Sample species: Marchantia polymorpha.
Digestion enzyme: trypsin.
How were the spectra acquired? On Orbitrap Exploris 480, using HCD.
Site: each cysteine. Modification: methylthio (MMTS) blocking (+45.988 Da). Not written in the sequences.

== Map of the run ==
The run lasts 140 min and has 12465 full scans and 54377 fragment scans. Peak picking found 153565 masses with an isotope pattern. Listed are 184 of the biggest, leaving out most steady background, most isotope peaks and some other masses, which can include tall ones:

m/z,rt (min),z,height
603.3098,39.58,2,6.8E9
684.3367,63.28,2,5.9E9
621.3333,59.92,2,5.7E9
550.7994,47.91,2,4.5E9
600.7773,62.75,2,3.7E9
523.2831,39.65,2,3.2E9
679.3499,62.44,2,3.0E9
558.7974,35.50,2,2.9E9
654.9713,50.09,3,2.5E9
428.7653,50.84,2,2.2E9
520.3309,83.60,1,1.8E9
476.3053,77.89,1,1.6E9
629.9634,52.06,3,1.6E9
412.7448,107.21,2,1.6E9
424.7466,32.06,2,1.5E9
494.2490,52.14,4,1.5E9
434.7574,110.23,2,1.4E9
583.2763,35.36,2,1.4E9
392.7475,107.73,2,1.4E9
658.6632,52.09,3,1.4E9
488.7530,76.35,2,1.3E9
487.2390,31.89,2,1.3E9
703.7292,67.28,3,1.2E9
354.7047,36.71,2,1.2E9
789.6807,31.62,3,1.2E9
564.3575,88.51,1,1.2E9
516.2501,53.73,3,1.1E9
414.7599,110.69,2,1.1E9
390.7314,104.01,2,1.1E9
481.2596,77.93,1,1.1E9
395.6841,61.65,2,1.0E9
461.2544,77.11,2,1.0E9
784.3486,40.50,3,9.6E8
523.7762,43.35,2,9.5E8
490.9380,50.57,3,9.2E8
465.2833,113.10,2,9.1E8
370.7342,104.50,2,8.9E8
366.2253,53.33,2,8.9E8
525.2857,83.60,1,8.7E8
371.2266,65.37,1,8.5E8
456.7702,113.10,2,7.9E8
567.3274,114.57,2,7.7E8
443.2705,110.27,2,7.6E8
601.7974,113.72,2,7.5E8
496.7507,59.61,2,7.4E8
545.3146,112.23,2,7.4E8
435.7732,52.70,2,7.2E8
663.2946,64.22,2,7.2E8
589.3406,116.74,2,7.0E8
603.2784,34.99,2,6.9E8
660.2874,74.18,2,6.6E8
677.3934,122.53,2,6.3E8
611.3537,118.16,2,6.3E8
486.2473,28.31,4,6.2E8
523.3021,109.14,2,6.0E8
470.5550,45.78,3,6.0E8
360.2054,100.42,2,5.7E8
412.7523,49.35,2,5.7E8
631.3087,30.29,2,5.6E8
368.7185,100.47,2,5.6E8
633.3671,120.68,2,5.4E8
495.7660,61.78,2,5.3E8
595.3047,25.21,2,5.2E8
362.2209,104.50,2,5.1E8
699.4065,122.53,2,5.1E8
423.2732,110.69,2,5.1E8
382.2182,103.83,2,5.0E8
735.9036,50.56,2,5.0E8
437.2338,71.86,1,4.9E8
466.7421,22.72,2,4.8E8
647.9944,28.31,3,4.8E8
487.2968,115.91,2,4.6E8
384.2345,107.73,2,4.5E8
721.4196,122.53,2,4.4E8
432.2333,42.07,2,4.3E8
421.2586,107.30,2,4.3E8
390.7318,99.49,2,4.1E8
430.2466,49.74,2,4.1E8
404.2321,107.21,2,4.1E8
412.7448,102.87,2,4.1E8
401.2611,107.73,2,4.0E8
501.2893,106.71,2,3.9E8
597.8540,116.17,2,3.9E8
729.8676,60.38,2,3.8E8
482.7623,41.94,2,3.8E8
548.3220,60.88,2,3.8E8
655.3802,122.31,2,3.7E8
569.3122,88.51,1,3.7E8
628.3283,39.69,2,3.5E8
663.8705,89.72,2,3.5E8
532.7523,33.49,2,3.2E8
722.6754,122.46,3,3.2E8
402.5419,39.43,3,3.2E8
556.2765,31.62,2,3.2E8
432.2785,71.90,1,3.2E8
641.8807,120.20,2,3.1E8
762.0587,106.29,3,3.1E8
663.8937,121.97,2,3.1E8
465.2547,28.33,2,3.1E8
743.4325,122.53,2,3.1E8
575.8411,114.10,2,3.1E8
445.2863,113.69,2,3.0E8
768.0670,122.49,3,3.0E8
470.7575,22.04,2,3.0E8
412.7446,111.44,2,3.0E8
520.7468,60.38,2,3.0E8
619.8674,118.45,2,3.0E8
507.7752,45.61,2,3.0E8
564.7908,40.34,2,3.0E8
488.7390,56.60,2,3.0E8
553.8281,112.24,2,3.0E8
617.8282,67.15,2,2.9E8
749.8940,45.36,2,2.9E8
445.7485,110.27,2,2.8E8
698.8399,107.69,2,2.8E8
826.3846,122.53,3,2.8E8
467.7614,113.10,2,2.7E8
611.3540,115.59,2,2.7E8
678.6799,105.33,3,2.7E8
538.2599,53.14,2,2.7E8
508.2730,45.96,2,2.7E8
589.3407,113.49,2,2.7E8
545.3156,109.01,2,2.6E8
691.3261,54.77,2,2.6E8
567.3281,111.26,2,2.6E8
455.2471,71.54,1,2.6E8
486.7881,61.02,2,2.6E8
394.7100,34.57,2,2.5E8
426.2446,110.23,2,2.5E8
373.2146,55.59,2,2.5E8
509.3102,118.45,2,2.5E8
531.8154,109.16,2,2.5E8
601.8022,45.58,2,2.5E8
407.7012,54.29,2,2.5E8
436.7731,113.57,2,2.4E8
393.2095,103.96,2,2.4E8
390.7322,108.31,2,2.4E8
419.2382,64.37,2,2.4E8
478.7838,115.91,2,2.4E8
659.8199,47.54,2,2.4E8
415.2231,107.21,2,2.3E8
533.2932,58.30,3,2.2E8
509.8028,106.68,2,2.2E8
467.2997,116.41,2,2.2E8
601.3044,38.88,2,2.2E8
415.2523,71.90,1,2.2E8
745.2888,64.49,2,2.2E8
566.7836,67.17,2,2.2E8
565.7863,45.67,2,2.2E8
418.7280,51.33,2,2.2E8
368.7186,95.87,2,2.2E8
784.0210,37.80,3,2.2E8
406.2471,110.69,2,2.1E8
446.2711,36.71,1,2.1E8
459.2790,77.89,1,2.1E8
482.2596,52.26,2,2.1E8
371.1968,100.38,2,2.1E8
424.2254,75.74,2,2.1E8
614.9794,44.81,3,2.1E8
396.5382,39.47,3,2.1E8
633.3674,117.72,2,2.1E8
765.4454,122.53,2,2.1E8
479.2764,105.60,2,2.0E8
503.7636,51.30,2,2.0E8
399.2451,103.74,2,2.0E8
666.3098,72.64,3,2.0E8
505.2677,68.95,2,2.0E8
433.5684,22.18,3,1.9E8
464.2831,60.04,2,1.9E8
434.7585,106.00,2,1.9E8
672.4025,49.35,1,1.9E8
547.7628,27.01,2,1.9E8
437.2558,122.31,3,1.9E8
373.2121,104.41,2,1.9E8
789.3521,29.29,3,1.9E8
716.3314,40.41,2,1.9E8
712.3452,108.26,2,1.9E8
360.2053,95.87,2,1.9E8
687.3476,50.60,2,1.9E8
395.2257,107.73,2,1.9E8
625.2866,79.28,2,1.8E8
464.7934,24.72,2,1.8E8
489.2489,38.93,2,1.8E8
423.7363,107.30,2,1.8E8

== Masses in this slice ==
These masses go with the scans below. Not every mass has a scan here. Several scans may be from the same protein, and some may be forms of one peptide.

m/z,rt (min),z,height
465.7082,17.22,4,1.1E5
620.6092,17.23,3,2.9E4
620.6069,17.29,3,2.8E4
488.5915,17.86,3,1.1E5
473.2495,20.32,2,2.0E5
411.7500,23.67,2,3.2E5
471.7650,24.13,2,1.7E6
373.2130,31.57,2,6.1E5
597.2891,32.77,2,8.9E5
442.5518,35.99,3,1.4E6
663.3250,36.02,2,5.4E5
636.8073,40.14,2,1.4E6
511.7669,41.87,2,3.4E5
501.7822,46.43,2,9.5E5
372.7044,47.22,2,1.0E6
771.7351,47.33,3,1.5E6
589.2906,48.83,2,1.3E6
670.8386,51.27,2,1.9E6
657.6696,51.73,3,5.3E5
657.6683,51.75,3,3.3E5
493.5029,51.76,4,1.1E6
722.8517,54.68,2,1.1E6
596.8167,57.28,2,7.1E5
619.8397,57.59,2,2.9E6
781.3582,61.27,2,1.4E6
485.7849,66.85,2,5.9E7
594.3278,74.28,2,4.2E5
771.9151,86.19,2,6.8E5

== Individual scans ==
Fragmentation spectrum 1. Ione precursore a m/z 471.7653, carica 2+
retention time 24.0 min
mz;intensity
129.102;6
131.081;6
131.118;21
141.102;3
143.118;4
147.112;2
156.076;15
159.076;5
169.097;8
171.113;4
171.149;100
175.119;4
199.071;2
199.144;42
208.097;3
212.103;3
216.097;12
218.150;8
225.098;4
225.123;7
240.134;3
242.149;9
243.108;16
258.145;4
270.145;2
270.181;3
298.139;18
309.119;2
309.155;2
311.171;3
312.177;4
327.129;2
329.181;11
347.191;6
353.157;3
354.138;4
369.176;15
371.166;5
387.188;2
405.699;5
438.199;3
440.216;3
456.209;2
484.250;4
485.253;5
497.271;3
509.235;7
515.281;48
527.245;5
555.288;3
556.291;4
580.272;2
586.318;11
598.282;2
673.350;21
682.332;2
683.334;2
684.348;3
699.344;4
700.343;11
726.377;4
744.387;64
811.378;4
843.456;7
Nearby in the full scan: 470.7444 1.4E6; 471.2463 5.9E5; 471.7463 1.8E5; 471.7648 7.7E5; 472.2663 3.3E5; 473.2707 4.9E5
Proposed sequence: VVASAPAEAK, confident
Fragment assignments:
147.112,y1
218.150,y2
347.191,y3
515.281,y5
258.145,y5++
586.318,y6
673.350,y7
744.387,y8
843.456,y9
199.144,b2
270.181,b3
129.102,y1-H2O
329.181,y3-H2O
497.271,y5-H2O
726.377,y8-H2O
171.149,a2
131.081,internal AS-CO
141.102,internal AP-CO
143.118,internal VA-CO
159.076,internal AS
169.097,internal AP
171.113,internal VA
240.134,internal APA
298.139,internal PAE
369.176,internal APAE

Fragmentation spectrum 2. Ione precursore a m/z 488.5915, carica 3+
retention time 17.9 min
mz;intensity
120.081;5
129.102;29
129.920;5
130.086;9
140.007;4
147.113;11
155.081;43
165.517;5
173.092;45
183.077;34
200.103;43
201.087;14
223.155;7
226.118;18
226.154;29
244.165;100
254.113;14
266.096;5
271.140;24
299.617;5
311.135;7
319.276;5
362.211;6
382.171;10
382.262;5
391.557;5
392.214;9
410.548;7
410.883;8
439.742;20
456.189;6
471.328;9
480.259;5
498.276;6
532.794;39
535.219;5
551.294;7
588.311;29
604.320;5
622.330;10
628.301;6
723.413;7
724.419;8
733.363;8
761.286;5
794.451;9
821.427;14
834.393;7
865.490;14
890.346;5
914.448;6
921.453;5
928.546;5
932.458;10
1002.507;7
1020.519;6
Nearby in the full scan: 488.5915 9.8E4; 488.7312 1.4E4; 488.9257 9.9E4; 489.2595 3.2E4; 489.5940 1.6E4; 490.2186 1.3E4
Proposed sequence: EAAQAQAAHDKVPK, confident
Fragment assignments:
147.113,y1
244.165,y2
471.328,y4
723.413,y6
362.211,y6++
794.451,y7
865.490,y8
532.794,y10++
201.087,b2
129.102,y1-H2O
130.086,y1-NH3
226.154,y2-H2O
588.311,y11-NH3++
183.077,b2-H2O
254.113,b3-H2O
382.171,b4-H2O
173.092,a2
200.103,internal AQ
271.140,internal AAQ
480.259,internal HDKV

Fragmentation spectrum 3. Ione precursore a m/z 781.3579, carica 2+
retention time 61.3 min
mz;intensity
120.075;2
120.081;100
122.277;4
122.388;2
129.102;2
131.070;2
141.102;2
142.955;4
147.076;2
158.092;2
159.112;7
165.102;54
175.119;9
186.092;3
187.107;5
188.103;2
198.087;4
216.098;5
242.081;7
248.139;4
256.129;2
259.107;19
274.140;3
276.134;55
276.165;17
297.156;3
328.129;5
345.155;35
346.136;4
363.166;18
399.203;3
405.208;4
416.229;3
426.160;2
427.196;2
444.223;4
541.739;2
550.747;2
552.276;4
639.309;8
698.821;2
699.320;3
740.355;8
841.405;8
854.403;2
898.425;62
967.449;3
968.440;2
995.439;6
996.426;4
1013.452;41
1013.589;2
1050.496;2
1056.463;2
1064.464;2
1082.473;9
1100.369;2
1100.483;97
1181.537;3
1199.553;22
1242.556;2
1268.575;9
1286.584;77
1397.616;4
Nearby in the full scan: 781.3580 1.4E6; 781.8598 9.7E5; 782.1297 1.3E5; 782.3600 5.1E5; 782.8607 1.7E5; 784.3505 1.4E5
Proposed sequence: FQSVSN(deam)GTTSFETR, confident
Fragment assignments:
175.119,y1
276.165,y2
405.208,y3
552.276,y4
639.309,y5
740.355,y6
841.405,y7
898.425,y8
1013.452,y9
1100.483,y10
550.747,y10++
1199.553,y11
1286.584,y12
276.134,b2
363.166,b3
158.092,y1-NH3
995.439,y9-H2O
996.426,y9-NH3
1082.473,y10-H2O
541.739,y10-H2O++
1181.537,y11-H2O
1268.575,y12-H2O
1397.616,y13-NH3
698.821,y13-H2O++
259.107,b2-NH3
345.155,b3-H2O
346.136,b3-NH3
444.223,b4-H2O
248.139,a2
159.112,internal SV-CO
187.107,internal SV
188.103,internal QS-CO
198.087,internal QS-H2O
216.098,internal QS
256.129,internal SVS-H2O
274.140,internal SVS
120.081,F immonium
699.320,y13-H2O++ M+1

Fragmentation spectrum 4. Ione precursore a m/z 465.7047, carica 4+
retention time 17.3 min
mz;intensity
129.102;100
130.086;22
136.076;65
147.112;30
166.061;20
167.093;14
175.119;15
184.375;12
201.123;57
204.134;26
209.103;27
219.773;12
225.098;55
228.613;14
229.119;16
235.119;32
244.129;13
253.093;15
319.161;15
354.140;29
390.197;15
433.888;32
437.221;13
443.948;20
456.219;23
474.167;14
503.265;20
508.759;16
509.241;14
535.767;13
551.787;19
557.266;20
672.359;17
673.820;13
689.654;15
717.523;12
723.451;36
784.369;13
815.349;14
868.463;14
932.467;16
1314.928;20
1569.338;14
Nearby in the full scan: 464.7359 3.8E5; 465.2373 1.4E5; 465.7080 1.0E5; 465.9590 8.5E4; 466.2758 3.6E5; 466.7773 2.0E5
Proposed sequence: SHEVKDEGYEETHDGK, confident
Fragment assignments:
147.112,y1
204.134,y2
319.161,y3
456.219,y4
228.613,y4++
557.266,y5
815.349,y7
443.948,y15++++
225.098,b2
354.140,b3
129.102,y1-H2O
130.086,y1-NH3
136.076,Y immonium

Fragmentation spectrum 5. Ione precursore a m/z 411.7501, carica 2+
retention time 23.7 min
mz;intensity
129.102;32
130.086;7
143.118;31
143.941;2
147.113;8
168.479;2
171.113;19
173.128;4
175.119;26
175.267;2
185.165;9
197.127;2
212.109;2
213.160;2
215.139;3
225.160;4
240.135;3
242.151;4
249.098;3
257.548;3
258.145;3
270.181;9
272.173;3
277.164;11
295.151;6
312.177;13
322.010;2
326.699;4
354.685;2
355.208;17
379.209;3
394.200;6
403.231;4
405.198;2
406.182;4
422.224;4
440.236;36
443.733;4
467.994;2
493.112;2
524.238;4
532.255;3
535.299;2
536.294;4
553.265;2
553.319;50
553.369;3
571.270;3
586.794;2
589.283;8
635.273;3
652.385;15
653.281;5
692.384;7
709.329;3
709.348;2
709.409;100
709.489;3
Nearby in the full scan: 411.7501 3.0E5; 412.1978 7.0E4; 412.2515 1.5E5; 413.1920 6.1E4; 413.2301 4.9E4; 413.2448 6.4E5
Proposed sequence: IGVIQHR, confident
Fragment assignments:
175.119,y1
312.177,y2
440.236,y3
553.319,y4
277.164,y4++
652.385,y5
326.699,y5++
709.409,y6
355.208,y6++
171.113,b2
270.181,b3
295.151,y2-NH3
422.224,y3-H2O
536.294,y4-NH3
692.384,y6-NH3
143.118,a2
185.165,internal VI-CO
213.160,internal VI
242.151,internal IQ
379.209,internal IQH

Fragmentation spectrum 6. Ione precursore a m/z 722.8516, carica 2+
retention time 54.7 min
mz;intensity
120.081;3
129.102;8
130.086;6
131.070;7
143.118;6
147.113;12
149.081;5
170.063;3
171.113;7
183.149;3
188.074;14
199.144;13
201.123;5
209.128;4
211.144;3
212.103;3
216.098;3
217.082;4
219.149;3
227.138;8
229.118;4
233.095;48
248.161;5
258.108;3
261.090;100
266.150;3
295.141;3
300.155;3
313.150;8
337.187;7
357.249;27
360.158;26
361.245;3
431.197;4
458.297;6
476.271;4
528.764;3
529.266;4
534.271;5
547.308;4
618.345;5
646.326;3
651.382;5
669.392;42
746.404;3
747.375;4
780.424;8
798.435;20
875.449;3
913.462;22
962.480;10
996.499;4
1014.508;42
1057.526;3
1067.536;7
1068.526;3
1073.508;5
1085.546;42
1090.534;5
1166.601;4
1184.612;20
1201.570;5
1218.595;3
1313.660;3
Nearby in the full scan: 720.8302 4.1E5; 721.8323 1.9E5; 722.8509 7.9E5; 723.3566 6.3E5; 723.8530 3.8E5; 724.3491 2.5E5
Proposed sequence: MEVATDEPNTPIK, confident
Fragment assignments:
147.113,y1
357.249,y3
458.297,y4
669.392,y6
798.435,y7
913.462,y8
1014.508,y9
1085.546,y10
1184.612,y11
1313.660,y12
261.090,b2
360.158,b3
431.197,b4
129.102,y1-H2O
130.086,y1-NH3
651.382,y6-H2O
780.424,y7-H2O
996.499,y9-H2O
1067.536,y10-H2O
1068.526,y10-NH3
534.271,y10-H2O++
1166.601,y11-H2O
233.095,a2
143.118,internal VA-CO
171.113,internal VA
183.149,internal PI-CO
201.123,internal EV-CO
211.144,internal PI
212.103,internal PN
216.098,internal NT
217.082,internal TD
229.118,internal EV
295.141,internal PNT-H2O
300.155,internal EVA
313.150,internal PNT

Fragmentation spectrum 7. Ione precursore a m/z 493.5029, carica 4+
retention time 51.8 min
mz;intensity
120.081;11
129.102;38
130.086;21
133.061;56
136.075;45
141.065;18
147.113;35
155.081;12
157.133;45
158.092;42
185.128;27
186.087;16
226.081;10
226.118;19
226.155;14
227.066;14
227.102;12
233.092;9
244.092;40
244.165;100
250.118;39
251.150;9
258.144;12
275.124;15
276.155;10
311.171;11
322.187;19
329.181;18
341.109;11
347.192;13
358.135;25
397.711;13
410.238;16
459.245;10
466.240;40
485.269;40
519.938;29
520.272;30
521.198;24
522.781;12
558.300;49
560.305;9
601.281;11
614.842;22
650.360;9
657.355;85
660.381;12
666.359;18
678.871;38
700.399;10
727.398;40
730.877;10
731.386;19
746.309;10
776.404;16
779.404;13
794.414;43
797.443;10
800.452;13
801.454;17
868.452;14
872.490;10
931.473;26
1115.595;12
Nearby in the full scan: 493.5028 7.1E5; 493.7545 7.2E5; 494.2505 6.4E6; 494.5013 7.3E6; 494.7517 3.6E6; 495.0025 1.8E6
Proposed sequence: NALDPEVQHVHSASELPK, probable
Fragment assignments:
147.113,y1
244.165,y2
731.386,y7
868.452,y8
666.359,y12++
730.877,y13++
779.404,y14++
519.938,y14+++
186.087,b2
129.102,y1-H2O
130.086,y1-NH3
226.155,y2-H2O
657.355,y12-H2O++
158.092,a2
520.272,y14+++ M+1
Probably co-isolated: DQNYPGAIAIHHPNVAEK (4+), giving b2 244.092, y2 276.155, y3 347.192, b3 358.135, b4 521.198, y5 560.305, b7 746.309, y7 794.414, y8 931.473, y10 1115.595

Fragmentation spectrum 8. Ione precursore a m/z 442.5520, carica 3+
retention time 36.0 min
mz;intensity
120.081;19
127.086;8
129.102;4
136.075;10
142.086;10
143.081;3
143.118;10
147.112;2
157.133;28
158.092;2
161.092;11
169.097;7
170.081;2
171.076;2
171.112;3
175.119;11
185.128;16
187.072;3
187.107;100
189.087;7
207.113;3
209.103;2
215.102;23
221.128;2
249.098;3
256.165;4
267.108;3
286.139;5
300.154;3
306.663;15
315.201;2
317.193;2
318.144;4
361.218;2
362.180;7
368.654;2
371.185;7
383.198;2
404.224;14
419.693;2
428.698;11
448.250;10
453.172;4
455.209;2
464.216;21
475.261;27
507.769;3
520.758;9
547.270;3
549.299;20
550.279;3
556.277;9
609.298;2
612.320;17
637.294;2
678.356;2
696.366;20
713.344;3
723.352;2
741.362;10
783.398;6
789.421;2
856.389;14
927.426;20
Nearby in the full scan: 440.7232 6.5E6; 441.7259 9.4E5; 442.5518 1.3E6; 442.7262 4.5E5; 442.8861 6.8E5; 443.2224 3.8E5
Proposed sequence: DVALADEHASAAR, confident
Fragment assignments:
175.119,y1
317.193,y3
404.224,y4
475.261,y5
612.320,y6
306.663,y6++
741.362,y7
371.185,y7++
856.389,y8
428.698,y8++
927.426,y9
464.216,y9++
520.758,y10++
556.277,y11++
215.102,b2
286.139,b3
158.092,y1-NH3
723.352,y7-H2O
362.180,y7-H2O++
419.693,y8-H2O++
455.209,y9-H2O++
547.270,y11-H2O++
187.107,a2
143.081,internal AA
143.118,internal VA-CO
157.133,internal AL-CO
171.112,internal VA
185.128,internal AL
187.072,internal AD
209.103,internal HA
249.098,internal EH-H2O
256.165,internal ALA
267.108,internal EH
300.154,internal LAD
453.172,internal ADEH
Probably co-isolated: TSFTSVSR (2+), giving b2 189.087, y3 361.218, y4 448.250, y5 549.299, y6 696.366, y7 783.398

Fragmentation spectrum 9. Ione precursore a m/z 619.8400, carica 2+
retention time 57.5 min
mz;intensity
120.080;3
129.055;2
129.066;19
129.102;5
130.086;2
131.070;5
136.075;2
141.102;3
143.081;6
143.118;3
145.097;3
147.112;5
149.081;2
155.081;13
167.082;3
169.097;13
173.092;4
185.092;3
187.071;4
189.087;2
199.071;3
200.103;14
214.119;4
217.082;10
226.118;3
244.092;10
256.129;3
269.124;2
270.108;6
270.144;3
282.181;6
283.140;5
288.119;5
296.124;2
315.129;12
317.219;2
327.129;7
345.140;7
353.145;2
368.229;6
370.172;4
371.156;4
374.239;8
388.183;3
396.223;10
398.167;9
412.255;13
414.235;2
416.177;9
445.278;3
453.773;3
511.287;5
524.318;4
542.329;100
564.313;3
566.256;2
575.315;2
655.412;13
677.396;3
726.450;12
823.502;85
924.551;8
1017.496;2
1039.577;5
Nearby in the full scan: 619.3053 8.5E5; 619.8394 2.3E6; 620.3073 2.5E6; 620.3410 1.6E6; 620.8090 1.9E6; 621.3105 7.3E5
Proposed sequence: AGADTPAIPAGGLK, confident
Fragment assignments:
147.112,y1
317.219,y3
374.239,y4
445.278,y5
542.329,y6
655.412,y7
726.450,y8
823.502,y9
412.255,y9++
924.551,y10
1039.577,y11
129.066,b2
200.103,b3
315.129,b4
416.177,b5
129.102,y1-H2O
130.086,y1-NH3
453.773,y10-H2O++
511.287,y11-H2O++
575.315,y13-H2O++
398.167,b5-H2O
566.256,b7-H2O
388.183,a5
141.102,internal PA-CO
169.097,internal PA
187.071,internal AD
189.087,internal DT-CO
199.071,internal DT-H2O
217.082,internal DT
226.118,internal PAG
244.092,internal GAD
270.108,internal ADT-H2O
270.144,internal TPA
282.181,internal PAI
283.140,internal PAGG
288.119,internal ADT
345.140,internal GADT
396.223,internal PAGGL

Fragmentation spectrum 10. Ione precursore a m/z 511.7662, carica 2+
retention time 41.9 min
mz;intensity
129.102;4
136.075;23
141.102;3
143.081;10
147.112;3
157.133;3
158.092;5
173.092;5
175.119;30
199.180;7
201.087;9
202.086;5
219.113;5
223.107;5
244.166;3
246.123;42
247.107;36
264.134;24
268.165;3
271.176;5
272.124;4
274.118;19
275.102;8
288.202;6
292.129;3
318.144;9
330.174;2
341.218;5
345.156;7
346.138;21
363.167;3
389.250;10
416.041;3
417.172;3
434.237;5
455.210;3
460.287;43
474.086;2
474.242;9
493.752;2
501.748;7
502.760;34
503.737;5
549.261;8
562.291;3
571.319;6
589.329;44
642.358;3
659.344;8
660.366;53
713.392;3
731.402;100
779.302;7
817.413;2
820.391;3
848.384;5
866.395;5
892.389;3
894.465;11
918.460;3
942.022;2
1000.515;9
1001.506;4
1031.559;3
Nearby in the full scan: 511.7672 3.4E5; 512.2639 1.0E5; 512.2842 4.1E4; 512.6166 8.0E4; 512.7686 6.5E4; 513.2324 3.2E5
Proposed sequence: not identified

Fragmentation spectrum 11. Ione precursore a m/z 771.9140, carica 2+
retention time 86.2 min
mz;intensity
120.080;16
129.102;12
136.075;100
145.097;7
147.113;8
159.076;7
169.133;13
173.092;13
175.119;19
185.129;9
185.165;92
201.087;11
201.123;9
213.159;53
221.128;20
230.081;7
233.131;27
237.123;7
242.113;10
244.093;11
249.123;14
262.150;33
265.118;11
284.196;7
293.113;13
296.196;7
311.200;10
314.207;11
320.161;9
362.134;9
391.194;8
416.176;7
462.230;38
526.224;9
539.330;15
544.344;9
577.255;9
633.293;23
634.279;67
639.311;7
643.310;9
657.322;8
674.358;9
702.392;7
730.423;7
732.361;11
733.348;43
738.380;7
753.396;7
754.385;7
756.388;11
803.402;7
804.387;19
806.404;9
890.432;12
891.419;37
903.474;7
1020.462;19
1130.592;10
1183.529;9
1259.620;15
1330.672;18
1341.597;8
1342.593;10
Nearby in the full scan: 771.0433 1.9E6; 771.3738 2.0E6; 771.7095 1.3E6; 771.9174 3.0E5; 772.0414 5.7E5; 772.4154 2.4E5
Proposed sequence: VIAETNNAWANLVK, probable
Fragment assignments:
147.113,y1
544.344,y5
730.423,y6
1130.592,y10
1330.672,y12
213.159,b2
284.196,b3
129.102,y1-H2O
657.322,y12-NH3++
185.165,a2
416.176,internal AETN

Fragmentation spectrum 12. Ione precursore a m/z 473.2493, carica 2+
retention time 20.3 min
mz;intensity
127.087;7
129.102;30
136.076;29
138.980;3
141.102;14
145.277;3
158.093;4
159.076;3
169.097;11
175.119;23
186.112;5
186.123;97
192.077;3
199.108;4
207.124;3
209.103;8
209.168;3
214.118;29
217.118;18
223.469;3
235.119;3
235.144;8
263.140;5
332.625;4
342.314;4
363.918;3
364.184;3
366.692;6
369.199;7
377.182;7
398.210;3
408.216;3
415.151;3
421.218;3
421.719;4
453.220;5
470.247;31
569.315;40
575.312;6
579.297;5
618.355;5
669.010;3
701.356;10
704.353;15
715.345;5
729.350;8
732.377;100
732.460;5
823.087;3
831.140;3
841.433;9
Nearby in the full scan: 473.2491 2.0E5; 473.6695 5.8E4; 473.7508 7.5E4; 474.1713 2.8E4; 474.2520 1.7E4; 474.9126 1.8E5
Proposed sequence: NVYVTGHR, probable
Fragment assignments:
175.119,y1
369.199,y3
470.247,y4
569.315,y5
732.377,y6
366.692,y6++
214.118,b2
377.182,b3
158.093,y1-NH3
453.220,y4-NH3
715.345,y6-NH3
186.123,a2
159.076,internal TG
235.144,internal VY-CO
263.140,internal VY
364.184,internal YVT
136.076,Y immonium

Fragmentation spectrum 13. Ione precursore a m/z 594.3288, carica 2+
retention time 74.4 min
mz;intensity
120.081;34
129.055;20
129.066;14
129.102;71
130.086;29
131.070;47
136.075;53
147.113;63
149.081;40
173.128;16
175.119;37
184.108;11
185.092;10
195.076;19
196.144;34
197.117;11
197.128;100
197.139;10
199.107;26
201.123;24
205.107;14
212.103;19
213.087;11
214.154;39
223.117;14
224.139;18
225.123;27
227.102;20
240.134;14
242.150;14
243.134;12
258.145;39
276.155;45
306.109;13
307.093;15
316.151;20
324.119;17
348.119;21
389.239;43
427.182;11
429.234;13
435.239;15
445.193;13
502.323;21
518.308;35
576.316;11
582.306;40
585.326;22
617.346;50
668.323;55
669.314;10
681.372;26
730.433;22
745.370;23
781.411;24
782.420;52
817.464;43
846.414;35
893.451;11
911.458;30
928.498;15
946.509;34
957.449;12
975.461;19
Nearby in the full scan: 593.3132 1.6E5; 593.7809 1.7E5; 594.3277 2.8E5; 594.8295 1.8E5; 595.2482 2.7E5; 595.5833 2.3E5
Proposed sequence: QLESIDIIEK, confident
Fragment assignments:
147.113,y1
276.155,y2
389.239,y3
502.323,y4
617.346,y5
730.433,y6
817.464,y7
946.509,y8
242.150,b2
129.102,y1-H2O
130.086,y1-NH3
258.145,y2-H2O
928.498,y8-H2O
224.139,b2-H2O
225.123,b2-NH3
668.323,b6-H2O
669.314,b6-NH3
781.411,b7-H2O
214.154,a2
585.326,parent-H2O++
316.151,internal SID
429.234,internal SIDI
445.193,internal ESID

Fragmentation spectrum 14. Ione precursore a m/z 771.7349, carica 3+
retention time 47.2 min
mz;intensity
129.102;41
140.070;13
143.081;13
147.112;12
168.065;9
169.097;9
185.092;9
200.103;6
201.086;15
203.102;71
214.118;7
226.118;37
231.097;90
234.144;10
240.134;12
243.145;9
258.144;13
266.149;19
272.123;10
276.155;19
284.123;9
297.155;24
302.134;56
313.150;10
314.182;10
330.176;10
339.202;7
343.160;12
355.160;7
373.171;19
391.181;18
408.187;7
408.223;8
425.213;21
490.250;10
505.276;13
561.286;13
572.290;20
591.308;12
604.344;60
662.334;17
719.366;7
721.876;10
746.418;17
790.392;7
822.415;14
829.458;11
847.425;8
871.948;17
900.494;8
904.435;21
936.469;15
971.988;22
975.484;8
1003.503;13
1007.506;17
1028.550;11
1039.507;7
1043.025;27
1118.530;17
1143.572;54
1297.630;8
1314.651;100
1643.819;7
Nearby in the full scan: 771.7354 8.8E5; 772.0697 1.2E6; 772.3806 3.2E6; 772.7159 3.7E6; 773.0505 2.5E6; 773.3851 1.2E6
Proposed sequence: AAPPAPAAVPQAQPAQQQSGAAASK, confident
Fragment assignments:
147.112,y1
234.144,y2
591.308,y7
719.366,y8
847.425,y9
975.484,y10
1143.572,y12
572.290,y12++
143.081,b2
240.134,b3
408.223,b5
505.276,b6
746.418,b9
129.102,y1-H2O
Probably co-isolated: TEAAAEVSNKPVDVNQTAVDEK (3+), giving b2 231.097, y2 276.155, b3 302.134, b4 373.171, y3 391.181, y4 490.250, y5 561.286, y6 662.334, y7 790.392, y8 904.435, y9 1003.503, y10 1118.530, y12 1314.651, y15 1643.819

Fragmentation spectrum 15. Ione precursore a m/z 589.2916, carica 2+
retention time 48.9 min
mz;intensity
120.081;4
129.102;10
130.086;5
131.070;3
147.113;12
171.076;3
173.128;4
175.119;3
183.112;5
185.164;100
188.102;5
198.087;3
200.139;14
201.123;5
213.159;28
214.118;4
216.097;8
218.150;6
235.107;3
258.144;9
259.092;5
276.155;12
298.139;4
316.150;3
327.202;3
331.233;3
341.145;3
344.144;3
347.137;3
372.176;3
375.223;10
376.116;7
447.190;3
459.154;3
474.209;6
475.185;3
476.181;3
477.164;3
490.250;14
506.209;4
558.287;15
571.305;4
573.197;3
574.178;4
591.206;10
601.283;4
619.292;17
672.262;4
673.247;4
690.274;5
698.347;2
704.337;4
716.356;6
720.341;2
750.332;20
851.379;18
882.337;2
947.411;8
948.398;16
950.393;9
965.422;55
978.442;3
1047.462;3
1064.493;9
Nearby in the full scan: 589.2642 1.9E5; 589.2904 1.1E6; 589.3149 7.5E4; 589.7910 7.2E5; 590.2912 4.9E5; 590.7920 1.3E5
Proposed sequence: LVNTMEDVEK, confident
Fragment assignments:
147.113,y1
276.155,y2
375.223,y3
490.250,y4
619.292,y5
750.332,y6
851.379,y7
965.422,y8
1064.493,y9
213.159,b2
327.202,b3
129.102,y1-H2O
130.086,y1-NH3
258.144,y2-H2O
601.283,y5-H2O
947.411,y8-H2O
948.398,y8-NH3
474.209,y8-H2O++
1047.462,y9-NH3
185.164,a2
188.102,internal NT-CO
198.087,internal NT-H2O
214.118,internal VN
216.097,internal NT
344.144,internal EDV
347.137,internal NTM
376.116,internal MED
475.185,internal MEDV
476.181,internal NTME
477.164,internal TMED

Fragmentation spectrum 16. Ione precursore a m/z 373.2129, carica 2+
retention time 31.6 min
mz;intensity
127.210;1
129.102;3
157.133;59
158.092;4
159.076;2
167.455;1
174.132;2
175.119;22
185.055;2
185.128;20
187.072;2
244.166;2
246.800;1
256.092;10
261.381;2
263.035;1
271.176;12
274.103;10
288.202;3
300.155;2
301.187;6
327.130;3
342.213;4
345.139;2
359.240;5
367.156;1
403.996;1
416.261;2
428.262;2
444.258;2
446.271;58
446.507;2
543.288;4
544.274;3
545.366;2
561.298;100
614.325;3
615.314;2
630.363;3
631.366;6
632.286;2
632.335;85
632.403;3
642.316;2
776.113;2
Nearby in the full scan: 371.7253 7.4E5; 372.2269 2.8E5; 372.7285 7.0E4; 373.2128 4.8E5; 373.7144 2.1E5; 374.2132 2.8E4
Proposed sequence: LADSALR, confident
Fragment assignments:
175.119,y1
288.202,y2
359.240,y3
446.271,y4
561.298,y5
632.335,y6
185.128,b2
300.155,b3
158.092,y1-NH3
271.176,y2-NH3
342.213,y3-NH3
428.262,y4-H2O
543.288,y5-H2O
544.274,y5-NH3
614.325,y6-H2O
615.314,y6-NH3
157.133,a2
159.076,internal SA
187.072,internal AD
256.092,internal ADS-H2O
274.103,internal ADS
345.139,internal ADSA

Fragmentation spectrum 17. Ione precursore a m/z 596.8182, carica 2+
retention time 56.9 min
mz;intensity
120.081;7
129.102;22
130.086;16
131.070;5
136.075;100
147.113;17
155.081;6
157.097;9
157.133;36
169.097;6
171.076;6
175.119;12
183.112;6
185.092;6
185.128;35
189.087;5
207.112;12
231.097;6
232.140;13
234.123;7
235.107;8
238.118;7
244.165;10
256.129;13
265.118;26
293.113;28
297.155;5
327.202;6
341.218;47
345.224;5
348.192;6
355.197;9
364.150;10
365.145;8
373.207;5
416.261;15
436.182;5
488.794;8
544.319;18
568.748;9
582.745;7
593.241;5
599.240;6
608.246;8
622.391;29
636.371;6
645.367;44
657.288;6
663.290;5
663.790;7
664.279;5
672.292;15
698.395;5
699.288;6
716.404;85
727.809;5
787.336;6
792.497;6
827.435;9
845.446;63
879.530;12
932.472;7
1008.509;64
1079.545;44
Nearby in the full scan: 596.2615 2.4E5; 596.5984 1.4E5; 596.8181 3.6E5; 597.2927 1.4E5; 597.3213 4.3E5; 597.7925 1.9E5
Proposed sequence: IAYEATQALGR, confident
Fragment assignments:
175.119,y1
232.140,y2
345.224,y3
416.261,y4
544.319,y5
645.367,y6
716.404,y7
845.446,y8
1008.509,y9
1079.545,y10
185.128,b2
348.192,b3
698.395,y7-H2O
827.435,y8-H2O
157.133,a2
207.112,internal AY-CO
235.107,internal AY
265.118,internal YE-CO
293.113,internal YE
364.150,internal AYE
136.075,Y immonium

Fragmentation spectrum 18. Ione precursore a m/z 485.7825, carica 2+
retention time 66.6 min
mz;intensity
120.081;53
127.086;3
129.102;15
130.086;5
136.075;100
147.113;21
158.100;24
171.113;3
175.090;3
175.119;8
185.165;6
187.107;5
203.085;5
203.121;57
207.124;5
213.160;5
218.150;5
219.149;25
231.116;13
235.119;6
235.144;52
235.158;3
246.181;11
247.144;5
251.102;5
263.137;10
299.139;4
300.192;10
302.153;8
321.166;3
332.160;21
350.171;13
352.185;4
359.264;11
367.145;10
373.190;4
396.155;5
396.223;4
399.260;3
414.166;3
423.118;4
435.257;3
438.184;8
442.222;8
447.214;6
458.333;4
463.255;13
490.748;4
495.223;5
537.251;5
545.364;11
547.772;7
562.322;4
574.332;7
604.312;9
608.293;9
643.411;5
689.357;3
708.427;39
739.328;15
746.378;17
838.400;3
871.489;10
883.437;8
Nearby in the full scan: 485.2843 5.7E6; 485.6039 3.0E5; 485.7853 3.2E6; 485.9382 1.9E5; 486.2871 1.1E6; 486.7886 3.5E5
Proposed sequence: VYYSVLVK, confident
Fragment assignments:
147.113,y1
246.181,y2
359.264,y3
458.333,y4
545.364,y5
708.427,y6
871.489,y7
263.137,b2
129.102,y1-H2O
130.086,y1-NH3
495.223,b4-H2O
235.144,a2
300.192,internal SVL
332.160,internal YSV-H2O
350.171,internal YSV
396.155,internal YYS-H2O
399.260,internal SVLV
414.166,internal YYS
463.255,internal YSVL
136.075,Y immonium

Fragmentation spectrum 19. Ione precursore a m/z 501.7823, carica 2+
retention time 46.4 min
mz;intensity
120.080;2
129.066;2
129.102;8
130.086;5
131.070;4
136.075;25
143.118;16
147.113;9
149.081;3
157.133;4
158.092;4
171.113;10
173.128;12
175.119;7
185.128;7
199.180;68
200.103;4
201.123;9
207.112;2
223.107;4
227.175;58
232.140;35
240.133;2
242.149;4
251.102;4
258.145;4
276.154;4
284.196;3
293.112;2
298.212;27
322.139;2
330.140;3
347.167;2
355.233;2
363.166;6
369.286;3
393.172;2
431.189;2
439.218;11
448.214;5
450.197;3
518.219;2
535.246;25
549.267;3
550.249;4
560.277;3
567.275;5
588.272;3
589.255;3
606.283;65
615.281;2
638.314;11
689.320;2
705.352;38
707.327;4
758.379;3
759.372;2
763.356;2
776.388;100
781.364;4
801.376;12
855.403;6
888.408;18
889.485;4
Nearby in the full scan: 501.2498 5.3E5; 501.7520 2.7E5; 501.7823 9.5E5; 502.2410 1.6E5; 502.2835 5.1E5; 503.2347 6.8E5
Proposed sequence: LLAVASTDGR, confident
Fragment assignments:
175.119,y1
232.140,y2
347.167,y3
448.214,y4
535.246,y5
606.283,y6
705.352,y7
776.388,y8
227.175,b2
298.212,b3
158.092,y1-NH3
330.140,y3-NH3
431.189,y4-NH3
518.219,y5-NH3
588.272,y6-H2O
589.255,y6-NH3
758.379,y8-H2O
199.180,a2
143.118,internal AV-CO
157.133,internal LA-CO
171.113,internal AV
185.128,internal LA
240.133,internal VAS-H2O
242.149,internal AVA
258.145,internal VAS
284.196,internal LAV
355.233,internal LAVA

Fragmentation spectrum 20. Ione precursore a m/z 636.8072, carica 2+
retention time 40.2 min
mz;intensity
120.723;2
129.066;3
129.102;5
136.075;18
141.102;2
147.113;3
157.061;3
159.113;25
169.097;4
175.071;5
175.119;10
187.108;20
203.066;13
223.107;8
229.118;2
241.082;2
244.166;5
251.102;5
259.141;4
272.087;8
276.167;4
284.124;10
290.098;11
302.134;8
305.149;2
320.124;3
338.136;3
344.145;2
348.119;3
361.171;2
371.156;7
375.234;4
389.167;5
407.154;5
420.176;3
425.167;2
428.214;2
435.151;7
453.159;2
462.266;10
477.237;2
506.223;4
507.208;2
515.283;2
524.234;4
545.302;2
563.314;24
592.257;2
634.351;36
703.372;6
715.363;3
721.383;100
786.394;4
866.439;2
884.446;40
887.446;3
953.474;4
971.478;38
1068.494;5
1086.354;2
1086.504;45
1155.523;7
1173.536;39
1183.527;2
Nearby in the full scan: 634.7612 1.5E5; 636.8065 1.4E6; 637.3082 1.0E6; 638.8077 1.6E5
Proposed sequence: VSDSYSATSVTR, confident
Fragment assignments:
175.119,y1
276.167,y2
375.234,y3
462.266,y4
563.314,y5
634.351,y6
721.383,y7
884.446,y8
971.478,y9
1086.504,y10
1173.536,y11
187.108,b2
302.134,b3
389.167,b4
259.141,y2-NH3
545.302,y5-H2O
703.372,y7-H2O
866.439,y8-H2O
953.474,y9-H2O
477.237,y9-H2O++
1068.494,y10-H2O
1155.523,y11-H2O
169.097,b2-H2O
284.124,b3-H2O
371.156,b4-H2O
159.113,a2
361.171,a4
175.071,internal SD-CO
203.066,internal SD
223.107,internal SY-CO
251.102,internal SY
272.087,internal SDS-H2O
290.098,internal SDS
320.124,internal SYS-H2O
338.136,internal SYS
453.159,internal SDSY
136.075,Y immonium

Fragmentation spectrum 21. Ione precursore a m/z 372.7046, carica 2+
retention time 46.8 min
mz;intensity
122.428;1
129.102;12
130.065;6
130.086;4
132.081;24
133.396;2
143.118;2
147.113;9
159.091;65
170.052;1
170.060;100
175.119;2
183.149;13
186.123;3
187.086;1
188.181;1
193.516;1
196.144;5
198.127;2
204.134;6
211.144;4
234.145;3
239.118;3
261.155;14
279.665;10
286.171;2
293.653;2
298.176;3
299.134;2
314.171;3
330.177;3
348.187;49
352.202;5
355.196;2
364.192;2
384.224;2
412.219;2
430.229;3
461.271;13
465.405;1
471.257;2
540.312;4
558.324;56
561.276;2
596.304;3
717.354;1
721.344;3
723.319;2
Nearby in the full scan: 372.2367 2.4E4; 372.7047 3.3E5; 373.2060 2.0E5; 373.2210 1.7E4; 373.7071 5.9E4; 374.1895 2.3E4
Proposed sequence: WPISGGK, confident
Fragment assignments:
147.113,y1
204.134,y2
261.155,y3
348.187,y4
461.271,y5
558.324,y6
279.665,y6++
129.102,y1-H2O
130.086,y1-NH3
186.123,y2-H2O
330.177,y4-H2O
540.312,y6-H2O
364.192,parent-NH3++
183.149,internal PI-CO
211.144,internal PI
298.176,internal PIS
355.196,internal PISG
412.219,internal PISGG
159.091,W immonium

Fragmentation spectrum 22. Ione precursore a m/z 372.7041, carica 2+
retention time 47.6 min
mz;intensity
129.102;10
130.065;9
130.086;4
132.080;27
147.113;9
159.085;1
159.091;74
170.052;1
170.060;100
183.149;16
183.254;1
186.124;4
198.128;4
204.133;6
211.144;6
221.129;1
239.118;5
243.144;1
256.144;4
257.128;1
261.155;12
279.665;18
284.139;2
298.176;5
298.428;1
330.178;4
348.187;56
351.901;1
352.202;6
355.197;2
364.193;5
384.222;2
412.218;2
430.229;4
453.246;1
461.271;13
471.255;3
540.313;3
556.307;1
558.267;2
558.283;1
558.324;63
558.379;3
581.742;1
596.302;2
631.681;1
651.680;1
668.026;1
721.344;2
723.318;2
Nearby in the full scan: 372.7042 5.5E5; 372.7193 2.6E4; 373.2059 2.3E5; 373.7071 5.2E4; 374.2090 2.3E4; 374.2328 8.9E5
Same precursor as scan 21. Shared peaks include that scan's y1, y2, y3, y4, y5, y6 and y6++.
Proposed sequence: WPISGGK, confident
Fragment assignments:
147.113,y1
204.133,y2
261.155,y3
348.187,y4
461.271,y5
558.324,y6
279.665,y6++
284.139,b2
129.102,y1-H2O
130.086,y1-NH3
186.124,y2-H2O
243.144,y3-H2O
330.178,y4-H2O
540.313,y6-H2O
256.144,a2
364.193,parent-NH3++
183.149,internal PI-CO
211.144,internal PI
298.176,internal PIS
355.197,internal PISG
412.218,internal PISGG
159.091,W immonium

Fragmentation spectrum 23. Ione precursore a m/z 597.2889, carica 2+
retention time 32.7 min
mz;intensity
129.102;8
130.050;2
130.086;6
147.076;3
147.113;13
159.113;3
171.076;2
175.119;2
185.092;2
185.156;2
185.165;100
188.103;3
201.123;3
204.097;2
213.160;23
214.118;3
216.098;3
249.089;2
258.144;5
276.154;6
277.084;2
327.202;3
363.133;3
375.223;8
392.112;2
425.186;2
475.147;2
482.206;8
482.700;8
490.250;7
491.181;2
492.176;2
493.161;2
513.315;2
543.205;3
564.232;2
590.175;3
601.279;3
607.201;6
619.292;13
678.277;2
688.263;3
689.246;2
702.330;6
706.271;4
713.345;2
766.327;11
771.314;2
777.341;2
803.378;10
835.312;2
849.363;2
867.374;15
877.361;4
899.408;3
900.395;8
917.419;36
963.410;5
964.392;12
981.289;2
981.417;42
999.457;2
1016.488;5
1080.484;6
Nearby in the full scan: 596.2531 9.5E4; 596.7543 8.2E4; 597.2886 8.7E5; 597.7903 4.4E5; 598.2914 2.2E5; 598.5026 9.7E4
Compared with scan 15, this peptide measures about 15.99 Da heavier. Recurring here: that scan's b2, b3, y1, y2, y3, y4 and y5. Shifted by that mass: scan 15's y6 to 766.327, y7 to 867.374, y8 to 981.417, y9 to 1080.484.
Proposed sequence: LVNTM(ox)EDVEK, confident
Fragment assignments:
147.113,y1
276.154,y2
375.223,y3
490.250,y4
619.292,y5
766.327,y6
867.374,y7
981.417,y8
1080.484,y9
213.160,b2
327.202,b3
129.102,y1-H2O
130.086,y1-NH3
258.144,y2-H2O
601.279,y5-H2O
702.330,y6-CH4SO
803.378,y7-CH4SO
849.363,y7-H2O
425.186,y7-H2O++
917.419,y8-CH4SO
963.410,y8-H2O
964.392,y8-NH3
482.206,y8-H2O++
482.700,y8-NH3++
1016.488,y9-CH4SO
185.165,a2
188.103,internal NT-CO
214.118,internal VN
216.098,internal NT
249.089,internal TM(ox)
277.084,internal M(ox)E
363.133,internal NTM(ox)
392.112,internal M(ox)ED
491.181,internal M(ox)EDV
492.176,internal NTM(ox)E
493.161,internal TM(ox)ED

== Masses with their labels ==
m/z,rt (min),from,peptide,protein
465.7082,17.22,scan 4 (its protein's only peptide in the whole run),SHEVKDEGYEETHDGK,Serine/threonine-protein phosphatase 5 (A0A176VES9) (rests on one peptide)
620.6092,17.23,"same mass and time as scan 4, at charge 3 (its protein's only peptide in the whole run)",SHEVKDEGYEETHDGK,Serine/threonine-protein phosphatase 5 (A0A176VES9) (rests on one peptide)
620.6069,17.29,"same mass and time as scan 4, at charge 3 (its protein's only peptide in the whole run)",SHEVKDEGYEETHDGK,Serine/threonine-protein phosphatase 5 (A0A176VES9) (rests on one peptide)
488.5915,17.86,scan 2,EAAQAQAAHDKVPK,Protein SPIRAL1-like 1 (A0AAF6B8Q2)
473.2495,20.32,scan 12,NVYVTGHR,V-SNARE coiled-coil homology domain-containing protein (A0A176VS82)
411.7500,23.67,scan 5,IGVIQHR,40S ribosomal protein S4 (A0A176W437)
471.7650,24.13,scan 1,VVASAPAEAK,"1,3-beta-glucan synthase (A0AAF6B4H1)"
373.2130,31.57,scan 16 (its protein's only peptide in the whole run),LADSALR,Uncharacterized protein (A0A176VLT6) (rests on one peptide)
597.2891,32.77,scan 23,LVNTM(ox)EDVEK,inorganic diphosphatase (A0A176VZA4)
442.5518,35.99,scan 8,DVALADEHASAAR,V-SNARE coiled-coil homology domain-containing protein (A0A176VS82)
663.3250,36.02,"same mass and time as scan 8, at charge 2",DVALADEHASAAR,V-SNARE coiled-coil homology domain-containing protein (A0A176VS82)
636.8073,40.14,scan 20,VSDSYSATSVTR,MACPF domain-containing protein (A0AAF6BJP1)
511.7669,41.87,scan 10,unknown,-
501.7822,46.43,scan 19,LLAVASTDGR,V-SNARE coiled-coil homology domain-containing protein (A0A176VS82)
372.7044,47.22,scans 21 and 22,WPISGGK,V-SNARE coiled-coil homology domain-containing protein (A0A176VS82)
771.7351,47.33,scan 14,AAPPAPAAVPQAQPAQQQSGAAASK,Protein SPIRAL1-like 1 (A0AAF6B8Q2)
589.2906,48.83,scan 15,LVNTMEDVEK,inorganic diphosphatase (A0A176VZA4)
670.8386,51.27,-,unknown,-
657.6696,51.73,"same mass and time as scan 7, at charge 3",NALDPEVQHVHSASELPK,V-SNARE coiled-coil homology domain-containing protein (A0A176VS82)
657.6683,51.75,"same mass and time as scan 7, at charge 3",NALDPEVQHVHSASELPK,V-SNARE coiled-coil homology domain-containing protein (A0A176VS82)
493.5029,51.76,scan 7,NALDPEVQHVHSASELPK,V-SNARE coiled-coil homology domain-containing protein (A0A176VS82)
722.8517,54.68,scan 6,MEVATDEPNTPIK,inorganic diphosphatase (A0A176VZA4)
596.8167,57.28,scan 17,IAYEATQALGR,MACPF domain-containing protein (A0AAF6BJP1)
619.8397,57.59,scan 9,AGADTPAIPAGGLK,V-SNARE coiled-coil homology domain-containing protein (A0A176VS82)
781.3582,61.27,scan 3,FQSVSN(deam)GTTSFETR,MACPF domain-containing protein (A0AAF6BJP1)
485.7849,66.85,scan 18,VYYSVLVK,"1,3-beta-glucan synthase (A0AAF6B4H1)"
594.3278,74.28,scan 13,QLESIDIIEK,40S ribosomal protein S19 (A0AAF6AUU8)
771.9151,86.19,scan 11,VIAETNNAWANLVK,inorganic diphosphatase (A0A176VZA4)

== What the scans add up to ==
- Scans 1 and 18: 2 peptides of 1,3-beta-glucan synthase (Mp_3g24830, A0AAF6B4H1). These scans cover residues 1280-1289 and 1359-1366 of its 2015 residues.
- Scans 2 and 14: 2 peptides of Protein SPIRAL1-like 1 (Mp_4g11160, A0AAF6B8Q2). These scans cover residues 28-66 of its 137 residues.
- Scans 3, 17 and 20: 3 peptides of MACPF domain-containing protein (Mp_5g18270, A0AAF6BJP1). These scans cover residues 27-37, 228-241 and 249-260 of its 633 residues.
- Scans 6, 11, 15 and 23: 3 peptides of inorganic diphosphatase (AXG93_2210s1200, A0A176VZA4). These scans cover residues 568-580, 674-683 and 725-738 of its 749 residues.
- Scans 7, 8, 9, 12, 19, 21 and 22: 6 peptides of V-SNARE coiled-coil homology domain-containing protein (AXG93_4776s1060, A0A176VS82). These scans cover residues 10-23, 52-61, 491-497, 514-521, 929-941 and 970-987 of its 1144 residues.